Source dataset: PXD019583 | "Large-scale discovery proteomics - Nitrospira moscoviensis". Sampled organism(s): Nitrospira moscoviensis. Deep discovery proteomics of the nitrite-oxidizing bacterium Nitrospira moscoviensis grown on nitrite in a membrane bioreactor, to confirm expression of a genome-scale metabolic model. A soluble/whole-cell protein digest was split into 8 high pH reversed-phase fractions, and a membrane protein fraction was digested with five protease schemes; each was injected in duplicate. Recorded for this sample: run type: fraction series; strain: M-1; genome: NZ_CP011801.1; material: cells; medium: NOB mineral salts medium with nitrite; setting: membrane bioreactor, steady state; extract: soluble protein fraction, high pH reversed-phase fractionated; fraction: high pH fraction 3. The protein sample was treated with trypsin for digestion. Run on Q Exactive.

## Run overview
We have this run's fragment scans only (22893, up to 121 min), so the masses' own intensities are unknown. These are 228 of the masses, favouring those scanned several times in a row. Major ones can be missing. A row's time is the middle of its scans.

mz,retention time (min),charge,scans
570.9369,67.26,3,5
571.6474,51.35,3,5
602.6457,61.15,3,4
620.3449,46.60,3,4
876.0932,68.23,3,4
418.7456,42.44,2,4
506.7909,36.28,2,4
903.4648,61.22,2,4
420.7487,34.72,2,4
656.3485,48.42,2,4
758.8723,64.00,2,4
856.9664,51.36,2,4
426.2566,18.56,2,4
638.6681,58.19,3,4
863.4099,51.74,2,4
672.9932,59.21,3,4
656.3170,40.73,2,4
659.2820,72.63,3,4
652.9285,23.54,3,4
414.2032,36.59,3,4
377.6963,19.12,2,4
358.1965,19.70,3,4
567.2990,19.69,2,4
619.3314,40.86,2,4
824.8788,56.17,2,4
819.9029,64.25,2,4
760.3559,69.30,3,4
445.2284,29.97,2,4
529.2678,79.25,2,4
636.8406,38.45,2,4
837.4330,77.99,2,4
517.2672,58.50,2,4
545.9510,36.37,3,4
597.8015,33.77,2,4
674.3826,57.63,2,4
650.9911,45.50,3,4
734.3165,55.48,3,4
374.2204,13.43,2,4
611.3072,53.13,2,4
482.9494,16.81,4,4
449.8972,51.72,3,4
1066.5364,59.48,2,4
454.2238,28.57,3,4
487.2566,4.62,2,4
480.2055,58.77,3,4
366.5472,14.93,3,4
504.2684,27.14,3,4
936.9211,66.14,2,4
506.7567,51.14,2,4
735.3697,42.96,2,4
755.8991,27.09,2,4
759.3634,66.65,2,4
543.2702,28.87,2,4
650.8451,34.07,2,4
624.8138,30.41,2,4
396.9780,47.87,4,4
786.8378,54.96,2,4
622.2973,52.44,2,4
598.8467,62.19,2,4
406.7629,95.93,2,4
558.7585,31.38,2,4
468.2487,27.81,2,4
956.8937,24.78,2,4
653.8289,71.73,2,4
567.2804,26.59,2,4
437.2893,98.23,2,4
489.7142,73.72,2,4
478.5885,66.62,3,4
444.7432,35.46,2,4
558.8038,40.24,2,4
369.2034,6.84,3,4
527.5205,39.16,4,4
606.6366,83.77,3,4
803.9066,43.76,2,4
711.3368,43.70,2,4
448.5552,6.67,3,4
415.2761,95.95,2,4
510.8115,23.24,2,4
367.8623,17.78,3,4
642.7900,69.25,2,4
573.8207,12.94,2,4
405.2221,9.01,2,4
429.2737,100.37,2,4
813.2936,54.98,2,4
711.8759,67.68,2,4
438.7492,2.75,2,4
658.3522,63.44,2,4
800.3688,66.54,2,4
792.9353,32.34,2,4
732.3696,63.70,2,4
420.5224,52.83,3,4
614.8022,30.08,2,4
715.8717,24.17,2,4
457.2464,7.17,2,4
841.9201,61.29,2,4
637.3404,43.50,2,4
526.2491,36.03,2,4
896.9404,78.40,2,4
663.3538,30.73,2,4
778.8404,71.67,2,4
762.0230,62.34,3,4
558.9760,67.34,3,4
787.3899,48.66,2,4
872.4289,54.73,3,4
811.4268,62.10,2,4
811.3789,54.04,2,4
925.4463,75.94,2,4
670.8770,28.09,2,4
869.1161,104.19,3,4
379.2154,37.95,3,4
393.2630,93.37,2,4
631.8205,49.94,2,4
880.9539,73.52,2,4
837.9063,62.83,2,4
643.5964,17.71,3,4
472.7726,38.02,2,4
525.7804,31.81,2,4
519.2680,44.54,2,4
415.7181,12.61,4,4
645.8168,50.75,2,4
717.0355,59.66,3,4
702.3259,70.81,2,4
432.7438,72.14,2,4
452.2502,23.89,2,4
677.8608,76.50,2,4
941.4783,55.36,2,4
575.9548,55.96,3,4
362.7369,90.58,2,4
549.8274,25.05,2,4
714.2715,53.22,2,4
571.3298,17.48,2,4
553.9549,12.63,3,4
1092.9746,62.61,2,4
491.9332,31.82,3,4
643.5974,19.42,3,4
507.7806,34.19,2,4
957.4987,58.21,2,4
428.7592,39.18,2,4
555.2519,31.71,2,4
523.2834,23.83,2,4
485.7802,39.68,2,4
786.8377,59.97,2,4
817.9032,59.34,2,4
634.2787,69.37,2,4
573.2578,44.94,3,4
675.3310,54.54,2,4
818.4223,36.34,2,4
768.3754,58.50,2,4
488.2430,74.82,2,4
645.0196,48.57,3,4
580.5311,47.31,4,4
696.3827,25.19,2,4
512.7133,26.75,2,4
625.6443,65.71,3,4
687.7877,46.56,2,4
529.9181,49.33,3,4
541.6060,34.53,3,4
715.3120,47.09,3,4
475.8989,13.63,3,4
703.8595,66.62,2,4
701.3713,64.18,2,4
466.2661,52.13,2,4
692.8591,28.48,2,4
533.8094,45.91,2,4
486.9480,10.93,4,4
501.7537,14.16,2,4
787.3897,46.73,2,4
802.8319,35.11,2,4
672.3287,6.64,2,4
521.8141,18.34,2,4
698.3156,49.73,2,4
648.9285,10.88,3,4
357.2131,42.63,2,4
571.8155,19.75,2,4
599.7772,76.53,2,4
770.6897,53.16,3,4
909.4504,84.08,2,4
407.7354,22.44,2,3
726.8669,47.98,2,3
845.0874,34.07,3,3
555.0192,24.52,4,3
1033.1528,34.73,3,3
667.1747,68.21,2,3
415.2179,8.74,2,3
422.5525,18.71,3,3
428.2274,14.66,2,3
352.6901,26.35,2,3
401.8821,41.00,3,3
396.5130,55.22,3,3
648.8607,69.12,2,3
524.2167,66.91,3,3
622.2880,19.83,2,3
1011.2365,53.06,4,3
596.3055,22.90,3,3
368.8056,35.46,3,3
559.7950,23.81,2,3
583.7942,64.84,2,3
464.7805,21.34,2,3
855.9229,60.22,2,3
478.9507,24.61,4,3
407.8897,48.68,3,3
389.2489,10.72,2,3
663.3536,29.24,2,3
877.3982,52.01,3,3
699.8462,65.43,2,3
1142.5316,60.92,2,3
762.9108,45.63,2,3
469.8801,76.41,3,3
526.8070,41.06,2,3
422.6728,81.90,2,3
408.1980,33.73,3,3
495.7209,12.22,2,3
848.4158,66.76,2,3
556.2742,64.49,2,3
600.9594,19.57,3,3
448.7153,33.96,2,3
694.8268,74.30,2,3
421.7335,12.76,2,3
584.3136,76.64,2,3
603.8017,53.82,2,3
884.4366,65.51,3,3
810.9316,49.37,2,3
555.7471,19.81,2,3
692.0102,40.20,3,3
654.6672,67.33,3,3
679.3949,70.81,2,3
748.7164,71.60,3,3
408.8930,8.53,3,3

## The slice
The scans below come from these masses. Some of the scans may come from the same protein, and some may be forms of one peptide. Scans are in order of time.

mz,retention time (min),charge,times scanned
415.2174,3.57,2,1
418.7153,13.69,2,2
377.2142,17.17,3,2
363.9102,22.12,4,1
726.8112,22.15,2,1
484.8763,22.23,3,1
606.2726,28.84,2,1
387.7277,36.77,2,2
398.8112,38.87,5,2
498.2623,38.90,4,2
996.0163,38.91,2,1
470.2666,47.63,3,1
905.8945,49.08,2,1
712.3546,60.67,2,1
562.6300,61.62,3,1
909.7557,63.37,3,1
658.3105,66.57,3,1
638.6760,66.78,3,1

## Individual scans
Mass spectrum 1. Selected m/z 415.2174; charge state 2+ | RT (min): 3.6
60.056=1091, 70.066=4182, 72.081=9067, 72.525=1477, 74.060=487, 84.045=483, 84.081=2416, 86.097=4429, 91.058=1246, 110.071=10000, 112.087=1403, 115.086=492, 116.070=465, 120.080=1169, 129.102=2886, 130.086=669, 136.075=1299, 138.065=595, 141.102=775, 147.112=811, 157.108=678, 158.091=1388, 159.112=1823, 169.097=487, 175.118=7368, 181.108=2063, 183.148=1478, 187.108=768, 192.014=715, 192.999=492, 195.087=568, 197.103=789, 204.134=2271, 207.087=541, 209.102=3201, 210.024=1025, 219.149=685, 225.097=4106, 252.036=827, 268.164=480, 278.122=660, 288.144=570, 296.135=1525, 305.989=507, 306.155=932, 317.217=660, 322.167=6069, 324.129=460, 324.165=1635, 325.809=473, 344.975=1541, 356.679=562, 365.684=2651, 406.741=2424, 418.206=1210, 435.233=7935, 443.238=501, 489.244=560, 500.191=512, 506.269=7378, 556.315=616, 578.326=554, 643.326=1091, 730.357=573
Annotation:
- y1 +R, 175.12
- y3 +PY, 435.23
- y4 +A, 506.27
- y5 +H, 643.33
- y5^2+, 322.17
- y6 +S, 730.36
- y6^2+, 365.68
- b2 +VS, 187.11
- b3 +H, 324.17
- y1-18, 157.11
- y1-17, 158.09
- y3-17, 418.21
- y4-17, 489.24
- y6-18^2+, 356.68
- b2-18, 169.10
- b3-18, 306.16
- a2, 159.11
- internal-HA-28, 181.11
- internal-SH-28, 197.10
- internal-SH-18, 207.09
- internal-HA, 209.10
- internal-SH, 225.10
- internal-SHA-18, 278.12
- internal-SHA, 296.14
- imm(P), 70.07
- imm(V), 72.08
- imm(H), 110.07
- imm(R-17), 112.09
- imm(Y), 136.08
Call: VSHAPYR (high)

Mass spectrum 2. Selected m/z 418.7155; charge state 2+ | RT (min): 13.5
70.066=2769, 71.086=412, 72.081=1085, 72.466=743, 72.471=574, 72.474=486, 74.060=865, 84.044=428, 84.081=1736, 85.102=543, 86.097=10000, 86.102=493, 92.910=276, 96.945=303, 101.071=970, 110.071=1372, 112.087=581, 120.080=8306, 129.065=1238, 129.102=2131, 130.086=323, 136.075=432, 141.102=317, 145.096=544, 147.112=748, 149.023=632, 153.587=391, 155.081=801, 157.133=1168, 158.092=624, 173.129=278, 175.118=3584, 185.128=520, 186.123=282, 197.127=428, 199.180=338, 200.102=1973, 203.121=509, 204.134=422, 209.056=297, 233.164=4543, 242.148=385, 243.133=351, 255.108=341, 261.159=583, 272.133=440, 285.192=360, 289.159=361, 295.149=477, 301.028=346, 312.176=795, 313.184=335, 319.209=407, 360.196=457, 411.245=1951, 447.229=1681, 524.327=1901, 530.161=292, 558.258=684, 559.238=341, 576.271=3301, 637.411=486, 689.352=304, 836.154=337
Annotation:
- y1 +R, 175.12
- y2 +N, 289.16
- y3 +A, 360.20
- y4 +S, 447.23
- y5 +E, 576.27
- y6 +I, 689.35
- b2 +FI, 261.16
- y1-17, 158.09
- y2-17, 272.13
- y5-18, 558.26
- y5-17, 559.24
- a2, 233.16
- internal-IE, 243.13
- imm(E-18), 84.04
- imm(L/I), 86.10
- imm(R-17), 112.09
- imm(F), 120.08
Call: FIESANR (high)
Likely interfering peptide: AGALLVHR [z=2] - b2 129.07, b3 200.10, y2 312.18, b4 313.18, y3 411.25, y4 524.33, y5 637.41

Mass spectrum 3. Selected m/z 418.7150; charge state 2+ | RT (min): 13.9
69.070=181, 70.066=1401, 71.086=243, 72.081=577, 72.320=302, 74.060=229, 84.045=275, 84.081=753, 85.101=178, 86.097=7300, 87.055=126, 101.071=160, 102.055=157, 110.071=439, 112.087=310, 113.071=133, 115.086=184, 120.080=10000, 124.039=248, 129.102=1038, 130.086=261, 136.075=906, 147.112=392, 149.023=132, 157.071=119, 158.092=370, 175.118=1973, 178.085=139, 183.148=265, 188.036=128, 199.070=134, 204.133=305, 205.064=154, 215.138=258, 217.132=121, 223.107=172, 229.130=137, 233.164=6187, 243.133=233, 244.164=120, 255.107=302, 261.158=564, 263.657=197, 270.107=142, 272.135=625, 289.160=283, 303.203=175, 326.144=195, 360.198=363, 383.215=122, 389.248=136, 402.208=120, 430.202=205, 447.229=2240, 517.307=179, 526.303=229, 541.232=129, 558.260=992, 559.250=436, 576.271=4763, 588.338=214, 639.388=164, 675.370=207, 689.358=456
Same precursor as scan 2 and at about the same time. The peaks in common include scan 2's b2, y1, y2, y3, y4, y5 and y6.
Annotation:
- y1 +R, 175.12
- y2 +N, 289.16
- y3 +A, 360.20
- y4 +S, 447.23
- y5 +E, 576.27
- y6 +I, 689.36
- b2 +FI, 261.16
- y1-17, 158.09
- y2-17, 272.14
- y4-17, 430.20
- y5-18, 558.26
- y5-17, 559.25
- a2, 233.16
- internal-IE-28, 215.14
- internal-IE, 243.13
- imm(E-18), 84.05
- imm(L/I), 86.10
- imm(N), 87.06
- imm(E), 102.06
- imm(R-17), 112.09
- imm(F), 120.08
Call: FIESANR (high)

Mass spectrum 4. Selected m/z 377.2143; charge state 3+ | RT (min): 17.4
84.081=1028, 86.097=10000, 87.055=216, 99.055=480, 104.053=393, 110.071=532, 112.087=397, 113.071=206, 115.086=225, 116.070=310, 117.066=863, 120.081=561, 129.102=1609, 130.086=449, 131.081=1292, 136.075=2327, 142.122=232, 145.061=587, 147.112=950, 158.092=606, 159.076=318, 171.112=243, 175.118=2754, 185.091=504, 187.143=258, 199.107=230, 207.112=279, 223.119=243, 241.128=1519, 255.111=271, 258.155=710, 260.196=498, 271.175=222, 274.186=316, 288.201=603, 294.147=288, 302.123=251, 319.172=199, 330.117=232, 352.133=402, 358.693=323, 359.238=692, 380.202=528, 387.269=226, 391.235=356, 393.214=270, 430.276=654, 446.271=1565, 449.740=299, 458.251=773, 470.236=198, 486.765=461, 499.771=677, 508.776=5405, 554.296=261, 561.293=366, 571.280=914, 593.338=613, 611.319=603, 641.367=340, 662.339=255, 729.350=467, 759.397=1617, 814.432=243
Annotation:
- y1 +R, 175.12
- y2 +I, 288.20
- y3 +A, 359.24
- y4 +S, 446.27
- y5 +D, 561.29
- y6 +T, 662.34
- y7 +P, 759.40
- y7^2+, 380.20
- y8^2+ +R, 458.25
- y9^2+ +T, 508.78
- y1-17, 158.09
- y2-17, 271.18
- y8-17^2+, 449.74
- y9-18^2+, 499.77
- a2, 187.14
- internal-SA-28, 131.08
- internal-SA, 159.08
- internal-PT-28, 171.11
- internal-PT, 199.11
- internal-TR, 258.16
- internal-RPTD, 470.24
- imm(L/I), 86.10
- imm(R-17), 112.09
Call: ITRPTDSAIR (high)

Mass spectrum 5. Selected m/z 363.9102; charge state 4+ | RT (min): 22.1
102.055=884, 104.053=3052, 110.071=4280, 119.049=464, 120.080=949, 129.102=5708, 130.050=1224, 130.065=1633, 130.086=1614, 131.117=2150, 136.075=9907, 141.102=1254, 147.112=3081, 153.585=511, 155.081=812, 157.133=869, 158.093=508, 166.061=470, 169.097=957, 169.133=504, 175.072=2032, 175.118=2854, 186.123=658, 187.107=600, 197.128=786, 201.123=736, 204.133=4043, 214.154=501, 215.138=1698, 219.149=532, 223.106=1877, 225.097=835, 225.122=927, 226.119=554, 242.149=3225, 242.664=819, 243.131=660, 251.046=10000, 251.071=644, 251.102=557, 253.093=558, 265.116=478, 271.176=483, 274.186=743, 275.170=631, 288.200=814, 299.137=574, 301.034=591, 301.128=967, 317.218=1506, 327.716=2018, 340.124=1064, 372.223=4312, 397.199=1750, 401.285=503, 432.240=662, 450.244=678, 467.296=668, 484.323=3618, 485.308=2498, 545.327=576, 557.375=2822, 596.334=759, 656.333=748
Annotation:
- y1 +K, 147.11
- y2 +G, 204.13
- y3 +L, 317.22
- y4 +D, 432.24
- y6 +SH, 656.33
- y7^2+ +H, 397.20
- y1-18, 129.10
- y1-17, 130.09
- y2-18, 186.12
- y2-17, 187.11
- internal-SHD, 340.12
- imm(M), 104.05
- imm(H), 110.07
- imm(Y), 136.08
Call: MDSYYHSHDLGK (high)

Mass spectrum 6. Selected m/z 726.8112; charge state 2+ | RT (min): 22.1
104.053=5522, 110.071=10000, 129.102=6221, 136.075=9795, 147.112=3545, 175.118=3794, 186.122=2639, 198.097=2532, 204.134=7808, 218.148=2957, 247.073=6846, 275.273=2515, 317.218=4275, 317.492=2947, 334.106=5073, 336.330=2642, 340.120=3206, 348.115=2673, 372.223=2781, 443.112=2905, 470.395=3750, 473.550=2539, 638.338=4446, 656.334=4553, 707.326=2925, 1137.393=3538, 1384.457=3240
The same neutral mass as scan 5, at another charge and at about the same time. Shared peaks include scan 5's y1, y2, y3 and y6.
Annotation:
- y1 +K, 147.11
- y2 +G, 204.13
- y3 +L, 317.22
- y6 +SHD, 656.33
- b2 +MD, 247.07
- b3 +S, 334.11
- y1-18, 129.10
- y2-18, 186.12
- imm(M), 104.05
- imm(H), 110.07
- imm(Y), 136.08
Call: MDSYYHSHDLGK (high)

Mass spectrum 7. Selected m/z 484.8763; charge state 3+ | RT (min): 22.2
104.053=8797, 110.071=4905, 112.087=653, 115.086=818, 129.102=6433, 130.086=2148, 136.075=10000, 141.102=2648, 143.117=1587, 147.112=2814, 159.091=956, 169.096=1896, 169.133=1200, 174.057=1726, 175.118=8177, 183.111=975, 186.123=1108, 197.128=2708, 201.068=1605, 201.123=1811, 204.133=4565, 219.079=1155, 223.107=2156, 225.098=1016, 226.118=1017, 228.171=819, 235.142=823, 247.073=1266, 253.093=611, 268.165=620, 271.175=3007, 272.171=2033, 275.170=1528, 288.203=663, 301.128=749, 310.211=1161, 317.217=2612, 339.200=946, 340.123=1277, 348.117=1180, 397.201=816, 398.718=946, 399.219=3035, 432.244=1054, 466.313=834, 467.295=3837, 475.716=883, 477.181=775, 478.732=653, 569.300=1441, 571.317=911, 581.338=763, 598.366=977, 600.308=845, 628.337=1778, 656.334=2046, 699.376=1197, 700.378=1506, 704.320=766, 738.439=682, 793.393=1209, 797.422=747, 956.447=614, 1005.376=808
The same neutral mass as scan 6, in a different charge state and at about the same time. The peaks in common include that scan's b2, y1, y2, y3 and y6.
Annotation:
- y1 +K, 147.11
- y2 +G, 204.13
- y3 +L, 317.22
- y4 +D, 432.24
- y5 +H, 569.30
- y6 +S, 656.33
- y7 +H, 793.39
- y7^2+, 397.20
- y8 +Y, 956.45
- y8^2+, 478.73
- b2 +MD, 247.07
- y1-18, 129.10
- y1-17, 130.09
- y2-18, 186.12
- a2, 219.08
- internal-SHD, 340.12
- internal-HSHD, 477.18
- imm(M), 104.05
- imm(H), 110.07
- imm(Y), 136.08
Call: MDSYYHSHDLGK (high)
Likely interfering peptide: GLPAGPGAAAGK [z=2] - b3 268.17, y3 275.17, b4 339.20, y7 571.32, y8 628.34, y9 699.38

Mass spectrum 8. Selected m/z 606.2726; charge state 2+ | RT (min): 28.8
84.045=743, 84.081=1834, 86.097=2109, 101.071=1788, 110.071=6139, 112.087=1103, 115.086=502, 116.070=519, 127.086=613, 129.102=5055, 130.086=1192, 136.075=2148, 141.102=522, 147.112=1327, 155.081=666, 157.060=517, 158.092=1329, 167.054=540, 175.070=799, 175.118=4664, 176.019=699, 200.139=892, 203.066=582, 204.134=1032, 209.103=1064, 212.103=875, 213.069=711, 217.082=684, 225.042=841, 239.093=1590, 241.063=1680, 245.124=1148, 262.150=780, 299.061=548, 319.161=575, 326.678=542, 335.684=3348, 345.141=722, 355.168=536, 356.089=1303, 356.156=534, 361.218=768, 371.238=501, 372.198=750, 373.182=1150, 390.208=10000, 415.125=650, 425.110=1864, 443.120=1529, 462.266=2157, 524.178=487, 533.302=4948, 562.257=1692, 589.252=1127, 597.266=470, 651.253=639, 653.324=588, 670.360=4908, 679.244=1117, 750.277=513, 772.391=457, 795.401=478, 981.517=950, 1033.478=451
Annotation:
- y1 +R, 175.12
- y2 +S, 262.15
- y3 +V, 361.22
- y4 +T, 462.27
- y5 +A, 533.30
- y6 +H, 670.36
- y6^2+, 335.68
- b2 +C[Pyro-carbamidomethyl]P, 241.06
- b3 +D, 356.09
- b4 +S, 443.12
- b6 +VH, 679.24
- b7 +A, 750.28
- y1-17, 158.09
- y2-17, 245.12
- y6-18^2+, 326.68
- b4-18, 425.11
- b5-18, 524.18
- a2, 213.07
- a4, 415.13
- a6, 651.25
- precursor-18^2+, 597.27
- internal-DS-28, 175.07
- internal-DS, 203.07
- internal-HA, 209.10
- imm(H), 110.07
- imm(R-17), 112.09
Call: C[Pyro-carbamidomethyl]PDSVHATVSR (medium)

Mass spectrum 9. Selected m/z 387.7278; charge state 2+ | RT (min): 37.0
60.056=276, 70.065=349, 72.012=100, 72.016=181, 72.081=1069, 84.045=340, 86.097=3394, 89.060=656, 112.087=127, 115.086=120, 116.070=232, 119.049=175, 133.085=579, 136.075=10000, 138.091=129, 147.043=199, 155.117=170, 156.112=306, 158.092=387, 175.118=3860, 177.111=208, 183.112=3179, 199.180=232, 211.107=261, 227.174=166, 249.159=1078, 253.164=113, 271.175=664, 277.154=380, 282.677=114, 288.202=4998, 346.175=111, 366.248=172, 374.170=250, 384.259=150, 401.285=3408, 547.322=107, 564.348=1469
Annotation:
- y1 +R, 175.12
- y2 +L, 288.20
- y3 +L, 401.29
- b4, 374.17
- y1-17, 158.09
- y2-17, 271.18
- y3-17, 384.26
- a4, 346.18
- internal-LL-28, 199.18
- internal-LL, 227.17
- imm(L/I), 86.10
- imm(R-17), 112.09
Call: SATNLLR (medium)

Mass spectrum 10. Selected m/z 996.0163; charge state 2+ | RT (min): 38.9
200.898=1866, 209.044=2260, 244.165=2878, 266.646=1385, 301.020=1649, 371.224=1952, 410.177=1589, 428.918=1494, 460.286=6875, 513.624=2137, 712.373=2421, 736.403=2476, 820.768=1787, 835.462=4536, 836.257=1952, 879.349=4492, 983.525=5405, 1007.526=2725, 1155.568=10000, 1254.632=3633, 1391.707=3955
Annotation:
- y4, 460.29
- y6 +HD, 712.37
- y9 +GIT, 983.53
- y11 +GD, 1155.57
- y12 +V, 1254.63
- y13 +H, 1391.71
- b3 +IKE, 371.22
- b6 +VEH, 736.40
- b7 +V, 835.46
- b9 +GD, 1007.53
Call: IKEVEHVGDGITHDIATR via the M+1 peak (fairly high)

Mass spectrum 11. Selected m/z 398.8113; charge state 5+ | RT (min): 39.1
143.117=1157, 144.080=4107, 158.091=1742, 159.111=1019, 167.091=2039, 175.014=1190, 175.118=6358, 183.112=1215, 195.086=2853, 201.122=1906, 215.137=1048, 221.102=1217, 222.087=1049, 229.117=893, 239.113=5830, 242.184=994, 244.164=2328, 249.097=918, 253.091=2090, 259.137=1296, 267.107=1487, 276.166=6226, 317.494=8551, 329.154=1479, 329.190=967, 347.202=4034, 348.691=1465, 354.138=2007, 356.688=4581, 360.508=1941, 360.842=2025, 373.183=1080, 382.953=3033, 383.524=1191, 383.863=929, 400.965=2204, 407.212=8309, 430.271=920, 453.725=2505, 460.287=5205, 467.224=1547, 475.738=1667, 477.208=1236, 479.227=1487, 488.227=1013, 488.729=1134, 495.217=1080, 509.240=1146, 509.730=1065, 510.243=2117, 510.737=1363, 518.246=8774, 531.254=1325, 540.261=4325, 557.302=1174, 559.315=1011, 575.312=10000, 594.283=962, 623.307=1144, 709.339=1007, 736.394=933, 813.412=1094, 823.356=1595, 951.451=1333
Annotation:
- y1 +R, 175.12
- y2 +T, 276.17
- y3 +A, 347.20
- y4 +I, 460.29
- y5 +D, 575.31
- y6^2+ +H, 356.69
- y7 +T, 813.41
- y7^2+, 407.21
- b2 +IK, 242.18
- b6, 736.39
- y1-17, 158.09
- y2-17, 259.14
- y3-18, 329.19
- y5-18, 557.30
- internal-THD, 354.14
- internal-ITHD, 467.22
- internal-EVEH, 495.22
Call: IKEVEHVGDGITHDIATR (high)

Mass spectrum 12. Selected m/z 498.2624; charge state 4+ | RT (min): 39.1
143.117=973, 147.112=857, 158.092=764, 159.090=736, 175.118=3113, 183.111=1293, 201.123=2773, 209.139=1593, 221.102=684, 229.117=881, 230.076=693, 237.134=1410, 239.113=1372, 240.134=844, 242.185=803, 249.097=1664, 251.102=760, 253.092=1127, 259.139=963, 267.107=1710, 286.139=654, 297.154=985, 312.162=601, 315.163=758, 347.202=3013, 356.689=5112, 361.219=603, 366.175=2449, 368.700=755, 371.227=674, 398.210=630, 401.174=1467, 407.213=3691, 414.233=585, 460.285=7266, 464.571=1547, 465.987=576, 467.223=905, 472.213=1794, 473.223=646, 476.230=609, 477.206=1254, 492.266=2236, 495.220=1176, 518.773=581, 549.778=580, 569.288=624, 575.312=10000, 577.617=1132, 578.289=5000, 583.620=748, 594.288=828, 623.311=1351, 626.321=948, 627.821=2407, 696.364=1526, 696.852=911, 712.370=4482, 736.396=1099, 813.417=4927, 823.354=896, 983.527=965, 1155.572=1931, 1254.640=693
The same neutral mass as scan 11, in a different charge state and at about the same time. Shared peaks include scan 11's b6, y1, y3, y4, y5, y6^2+, y7 and y7^2+.
Annotation:
- y1 +R, 175.12
- y3 +AT, 347.20
- y4 +I, 460.29
- y5 +D, 575.31
- y6 +H, 712.37
- y6^2+, 356.69
- y7 +T, 813.42
- y7^2+, 407.21
- y9 +GI, 983.53
- y9^2+, 492.27
- y10^2+ +D, 549.78
- y11 +G, 1155.57
- y11^2+, 578.29
- y12 +V, 1254.64
- y12^2+, 627.82
- y13^3+ +H, 464.57
- y16^3+ +EVE, 583.62
- y17^3+ +K, 626.32
- b2 +IK, 242.19
- b3 +E, 371.23
- b6 +VEH, 736.40
- b6^2+, 368.70
- y1-17, 158.09
- y2-17, 259.14
- y7-18^2+, 398.21
- y11-18^2+, 569.29
- internal-EV-28, 201.12
- internal-HV-28, 209.14
- internal-TH-18, 221.10
- internal-EV, 229.12
- internal-GDG, 230.08
- internal-HV, 237.13
- internal-TH, 239.11
- internal-EH-18, 249.10
- internal-HD, 253.09
- internal-EH, 267.11
- internal-DGI, 286.14
- internal-VEH, 366.18
- internal-ITHD, 467.22
- internal-EVEH, 495.22
Call: IKEVEHVGDGITHDIATR (high)

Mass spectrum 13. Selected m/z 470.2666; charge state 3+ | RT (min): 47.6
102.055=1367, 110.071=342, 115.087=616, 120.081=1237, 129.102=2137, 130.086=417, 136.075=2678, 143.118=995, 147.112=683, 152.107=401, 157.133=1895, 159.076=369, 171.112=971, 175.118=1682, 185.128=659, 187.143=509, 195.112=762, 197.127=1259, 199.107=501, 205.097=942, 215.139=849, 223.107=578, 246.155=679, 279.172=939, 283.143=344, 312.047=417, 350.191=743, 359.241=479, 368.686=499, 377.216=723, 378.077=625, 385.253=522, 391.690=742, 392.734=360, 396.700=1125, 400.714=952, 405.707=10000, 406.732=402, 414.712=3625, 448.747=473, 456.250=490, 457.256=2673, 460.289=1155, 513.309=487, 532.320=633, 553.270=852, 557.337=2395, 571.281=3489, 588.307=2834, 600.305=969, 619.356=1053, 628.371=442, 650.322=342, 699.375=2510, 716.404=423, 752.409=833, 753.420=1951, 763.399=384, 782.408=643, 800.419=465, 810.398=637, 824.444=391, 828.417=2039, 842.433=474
Annotation:
- y1 +R, 175.12
- y2 +A, 246.16
- y3 +L, 359.24
- y4 +T, 460.29
- y5 +P, 557.34
- y5^2+, 279.17
- y6 +A, 628.37
- b4, 456.25
- b5 +D, 571.28
- b5-18, 553.27
- b6-18, 650.32
- b7-18, 763.40
- a1, 102.06
- a2, 159.08
Call: EGLRDPLAPTLAR (high)

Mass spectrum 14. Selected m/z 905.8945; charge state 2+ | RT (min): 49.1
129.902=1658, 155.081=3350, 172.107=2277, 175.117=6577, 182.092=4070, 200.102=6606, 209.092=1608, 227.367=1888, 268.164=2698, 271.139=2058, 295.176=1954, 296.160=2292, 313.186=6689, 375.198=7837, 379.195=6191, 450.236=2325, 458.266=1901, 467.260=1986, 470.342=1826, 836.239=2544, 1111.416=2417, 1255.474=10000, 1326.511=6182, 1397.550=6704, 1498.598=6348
Annotation:
- y1 +R, 175.12
- y3 +AE, 375.20
- y10, 1111.42
- y12 +GS, 1255.47
- y13 +A, 1326.51
- y14 +A, 1397.55
- y15 +T, 1498.60
- b2 +QA, 200.10
- b3 +I, 313.19
- b2-18, 182.09
- b3-18, 295.18
- b3-17, 296.16
- b5-18, 467.26
- a2, 172.11
Call: QAITAAGSGC[Carbamidomethyl]MAAMDAER (fairly high)

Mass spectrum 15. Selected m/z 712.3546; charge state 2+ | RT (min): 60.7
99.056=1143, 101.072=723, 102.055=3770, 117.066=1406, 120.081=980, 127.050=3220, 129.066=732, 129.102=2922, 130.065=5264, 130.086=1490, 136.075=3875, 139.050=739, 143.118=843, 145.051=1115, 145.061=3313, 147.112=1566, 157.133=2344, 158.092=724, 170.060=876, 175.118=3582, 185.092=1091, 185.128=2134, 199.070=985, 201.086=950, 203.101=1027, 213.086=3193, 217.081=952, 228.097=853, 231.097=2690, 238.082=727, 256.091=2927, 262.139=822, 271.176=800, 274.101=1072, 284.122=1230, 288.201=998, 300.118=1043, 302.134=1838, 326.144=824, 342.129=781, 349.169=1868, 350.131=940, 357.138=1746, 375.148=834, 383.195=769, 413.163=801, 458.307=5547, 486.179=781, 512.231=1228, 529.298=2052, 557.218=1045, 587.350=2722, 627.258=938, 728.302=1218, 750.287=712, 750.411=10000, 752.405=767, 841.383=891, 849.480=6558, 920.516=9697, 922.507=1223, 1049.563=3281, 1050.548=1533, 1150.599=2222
Annotation:
- y1 +R, 175.12
- y2 +L, 288.20
- y4 +GI, 458.31
- y5 +E, 587.35
- y6 +Y, 750.41
- y7 +V, 849.48
- y8 +A, 920.52
- y9 +E, 1049.56
- y10 +T, 1150.60
- b2 +GS, 145.06
- b3 +E, 274.10
- b4 +T, 375.15
- y1-17, 158.09
- y2-17, 271.18
- b2-18, 127.05
- b3-18, 256.09
- b4-18, 357.14
- b5-18, 486.18
- b6-18, 557.22
- a2, 117.07
- internal-SE-18, 199.07
- internal-EA, 201.09
- internal-ET-28, 203.10
- internal-ET-18, 213.09
- internal-SE, 217.08
- internal-ET, 231.10
- internal-TEA-18, 284.12
- internal-TEA, 302.13
- internal-YEG, 350.13
- imm(E), 102.06
- imm(Y), 136.08
Call: GSETEAVYEGILR (high)

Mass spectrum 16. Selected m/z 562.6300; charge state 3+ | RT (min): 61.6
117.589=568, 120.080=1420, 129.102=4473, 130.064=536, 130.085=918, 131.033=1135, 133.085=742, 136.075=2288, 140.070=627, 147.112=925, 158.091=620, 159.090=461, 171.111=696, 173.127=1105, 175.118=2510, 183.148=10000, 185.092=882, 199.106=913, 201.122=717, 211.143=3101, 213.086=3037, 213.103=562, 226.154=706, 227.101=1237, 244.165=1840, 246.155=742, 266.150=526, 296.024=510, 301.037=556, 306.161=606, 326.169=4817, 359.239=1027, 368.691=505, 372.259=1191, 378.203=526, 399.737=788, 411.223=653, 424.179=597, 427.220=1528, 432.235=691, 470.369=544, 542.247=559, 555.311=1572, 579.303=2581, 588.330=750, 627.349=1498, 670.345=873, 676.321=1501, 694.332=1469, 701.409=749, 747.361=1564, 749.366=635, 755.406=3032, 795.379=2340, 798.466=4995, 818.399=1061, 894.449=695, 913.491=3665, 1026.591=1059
Annotation:
- y1 +R, 175.12
- y2 +A, 246.16
- y3 +I, 359.24
- y6 +DSD, 676.32
- y7 +A, 747.36
- y8 +A, 818.40
- b5, 627.35
- b6 +Q, 755.41
- b6^2+, 378.20
- y1-17, 158.09
Call: LRDLEQLAADSDIAR (high)

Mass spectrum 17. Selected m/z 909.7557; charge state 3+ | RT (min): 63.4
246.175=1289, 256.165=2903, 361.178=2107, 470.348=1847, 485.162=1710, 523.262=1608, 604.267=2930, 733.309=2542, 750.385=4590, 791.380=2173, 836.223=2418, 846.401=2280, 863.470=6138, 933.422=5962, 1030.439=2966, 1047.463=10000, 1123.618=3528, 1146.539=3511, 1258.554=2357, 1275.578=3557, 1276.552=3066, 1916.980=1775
Annotation:
- y3 +ADR, 361.18
- y5 +NE, 604.27
- y6 +E, 733.31
- y7 +L, 846.40
- y8 +S, 933.42
- y9 +N, 1047.46
- y10 +V, 1146.54
- y11 +E, 1275.58
- b7, 750.39
- b8 +I, 863.47
- y9-17, 1030.44
- y11-17, 1258.55
Call: VNLSHAQINEC[Carbamidomethyl]SVEVNSLENEADR (fairly high)

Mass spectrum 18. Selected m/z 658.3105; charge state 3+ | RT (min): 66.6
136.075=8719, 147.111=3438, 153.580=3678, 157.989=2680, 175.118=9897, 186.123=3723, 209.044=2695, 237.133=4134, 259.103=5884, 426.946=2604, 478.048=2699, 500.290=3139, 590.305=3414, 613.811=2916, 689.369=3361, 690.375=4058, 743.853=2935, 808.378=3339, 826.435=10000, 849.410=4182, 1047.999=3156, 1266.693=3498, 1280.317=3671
Annotation:
- y1 +R, 175.12
- y5, 590.31
- y6 +V, 689.37
- y7 +H, 826.44
- y11^2+, 613.81
- y13^2+ +EM, 743.85
- y14^2+ +E, 808.38
- b3 +GSN, 259.10
- y15-17^2+, 849.41
- internal-VH, 237.13
Call: GSNVEEMTEAVHVAC[Carbamidomethyl]AIR (fairly high)

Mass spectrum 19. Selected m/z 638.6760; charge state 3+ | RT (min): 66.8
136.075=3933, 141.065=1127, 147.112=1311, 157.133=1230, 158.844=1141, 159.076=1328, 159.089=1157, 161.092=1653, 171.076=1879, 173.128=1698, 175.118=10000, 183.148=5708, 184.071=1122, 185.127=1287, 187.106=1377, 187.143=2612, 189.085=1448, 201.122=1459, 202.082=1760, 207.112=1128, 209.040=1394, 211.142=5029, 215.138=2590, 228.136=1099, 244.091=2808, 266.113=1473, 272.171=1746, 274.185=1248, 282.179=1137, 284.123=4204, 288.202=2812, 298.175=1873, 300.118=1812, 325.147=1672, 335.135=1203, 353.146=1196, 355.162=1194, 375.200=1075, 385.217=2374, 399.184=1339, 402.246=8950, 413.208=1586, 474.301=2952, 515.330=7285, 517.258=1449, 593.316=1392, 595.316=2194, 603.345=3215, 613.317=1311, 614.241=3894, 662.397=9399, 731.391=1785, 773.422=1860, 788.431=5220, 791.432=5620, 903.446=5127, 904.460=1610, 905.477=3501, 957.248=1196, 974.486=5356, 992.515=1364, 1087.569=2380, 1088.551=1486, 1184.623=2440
Annotation:
- y1 +R, 175.12
- y2 +V, 274.19
- y4 +TV, 474.30
- y5 +E, 603.35
- y6 +Q, 731.39
- y7 +G, 788.43
- y8 +D, 903.45
- y9 +A, 974.49
- y10 +L, 1087.57
- y11 +P, 1184.62
- b2 +VS, 187.11
- y15-17^2+, 791.43
- b4-18, 399.18
- b6-18, 613.32
- internal-ADG, 244.09
- internal-PLA, 282.18
- internal-TVP, 298.18
Call: VSETITVPLADGQETVVR (high)

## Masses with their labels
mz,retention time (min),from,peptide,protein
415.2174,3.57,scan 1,VSHAPYR,Alternative thymidylate synthase-like protein (A0A0K2GJU8)
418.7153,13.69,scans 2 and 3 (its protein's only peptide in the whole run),FIESANR,Sulfatase-modifying factor enzyme-like domain-containing protein (A0A0K2GGU1) (rests on one peptide)
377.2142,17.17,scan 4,ITRPTDSAIR,Phosphate transport regulator (A0A0K2G864)
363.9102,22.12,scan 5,MDSYYHSHDLGK,4-carboxymuconolactone decarboxylase (A0A0K2G6C1)
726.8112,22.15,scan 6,MDSYYHSHDLGK,4-carboxymuconolactone decarboxylase (A0A0K2G6C1)
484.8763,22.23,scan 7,MDSYYHSHDLGK,4-carboxymuconolactone decarboxylase (A0A0K2G6C1)
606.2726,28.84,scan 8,C[Pyro-carbamidomethyl]PDSVHATVSR (uncertain),"Uncharacterized protein (A0A0K2GI88), if the peptide is right"
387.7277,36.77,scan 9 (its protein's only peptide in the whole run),SATNLLR (uncertain),"Antitoxin (A0A0K2GHG8), if the peptide is right (rests on one peptide)"
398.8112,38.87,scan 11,IKEVEHVGDGITHDIATR,Phosphate transport regulator (A0A0K2G864)
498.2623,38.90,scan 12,IKEVEHVGDGITHDIATR,Phosphate transport regulator (A0A0K2G864)
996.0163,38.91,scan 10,IKEVEHVGDGITHDIATR via the M+1 peak,Phosphate transport regulator (A0A0K2G864)
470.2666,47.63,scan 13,EGLRDPLAPTLAR,Alternative thymidylate synthase-like protein (A0A0K2GJU8)
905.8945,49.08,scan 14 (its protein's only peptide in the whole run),QAITAAGSGC[Carbamidomethyl]MAAMDAER,trxB (rests on one peptide)
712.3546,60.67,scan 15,GSETEAVYEGILR,Alternative thymidylate synthase-like protein (A0A0K2GJU8)
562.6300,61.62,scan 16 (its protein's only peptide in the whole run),LRDLEQLAADSDIAR,HyfR-type DNA-binding transcriptional activator (Modular protein) (A0A0K2G7B6) (rests on one peptide)
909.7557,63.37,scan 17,VNLSHAQINEC[Carbamidomethyl]SVEVNSLENEADR,Phosphate transport regulator (A0A0K2G864)
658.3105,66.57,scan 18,GSNVEEMTEAVHVAC[Carbamidomethyl]AIR,4-carboxymuconolactone decarboxylase (A0A0K2G6C1)
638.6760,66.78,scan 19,VSETITVPLADGQETVVR,Uncharacterized protein (A0A0K2GI88)

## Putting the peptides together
- Scans 1, 13 and 15: 3 peptides of Alternative thymidylate synthase-like protein (NITMOv2_4862, A0A0K2GJU8). These scans cover residues 115-127, 234-246 and 306-312 of its 495 residues.
- Scans 4, 10, 11, 12 and 17: 3 peptides of Phosphate transport regulator (NITMOv2_0712, A0A0K2G864). These scans cover residues 46-63, 103-112 and 131-154 of its 205 residues.
- Scans 5, 6, 7 and 18: 2 peptides of 4-carboxymuconolactone decarboxylase (NITMOv2_0039, A0A0K2G6C1). These scans cover residues 1-12 and 73-90 of its 110 residues.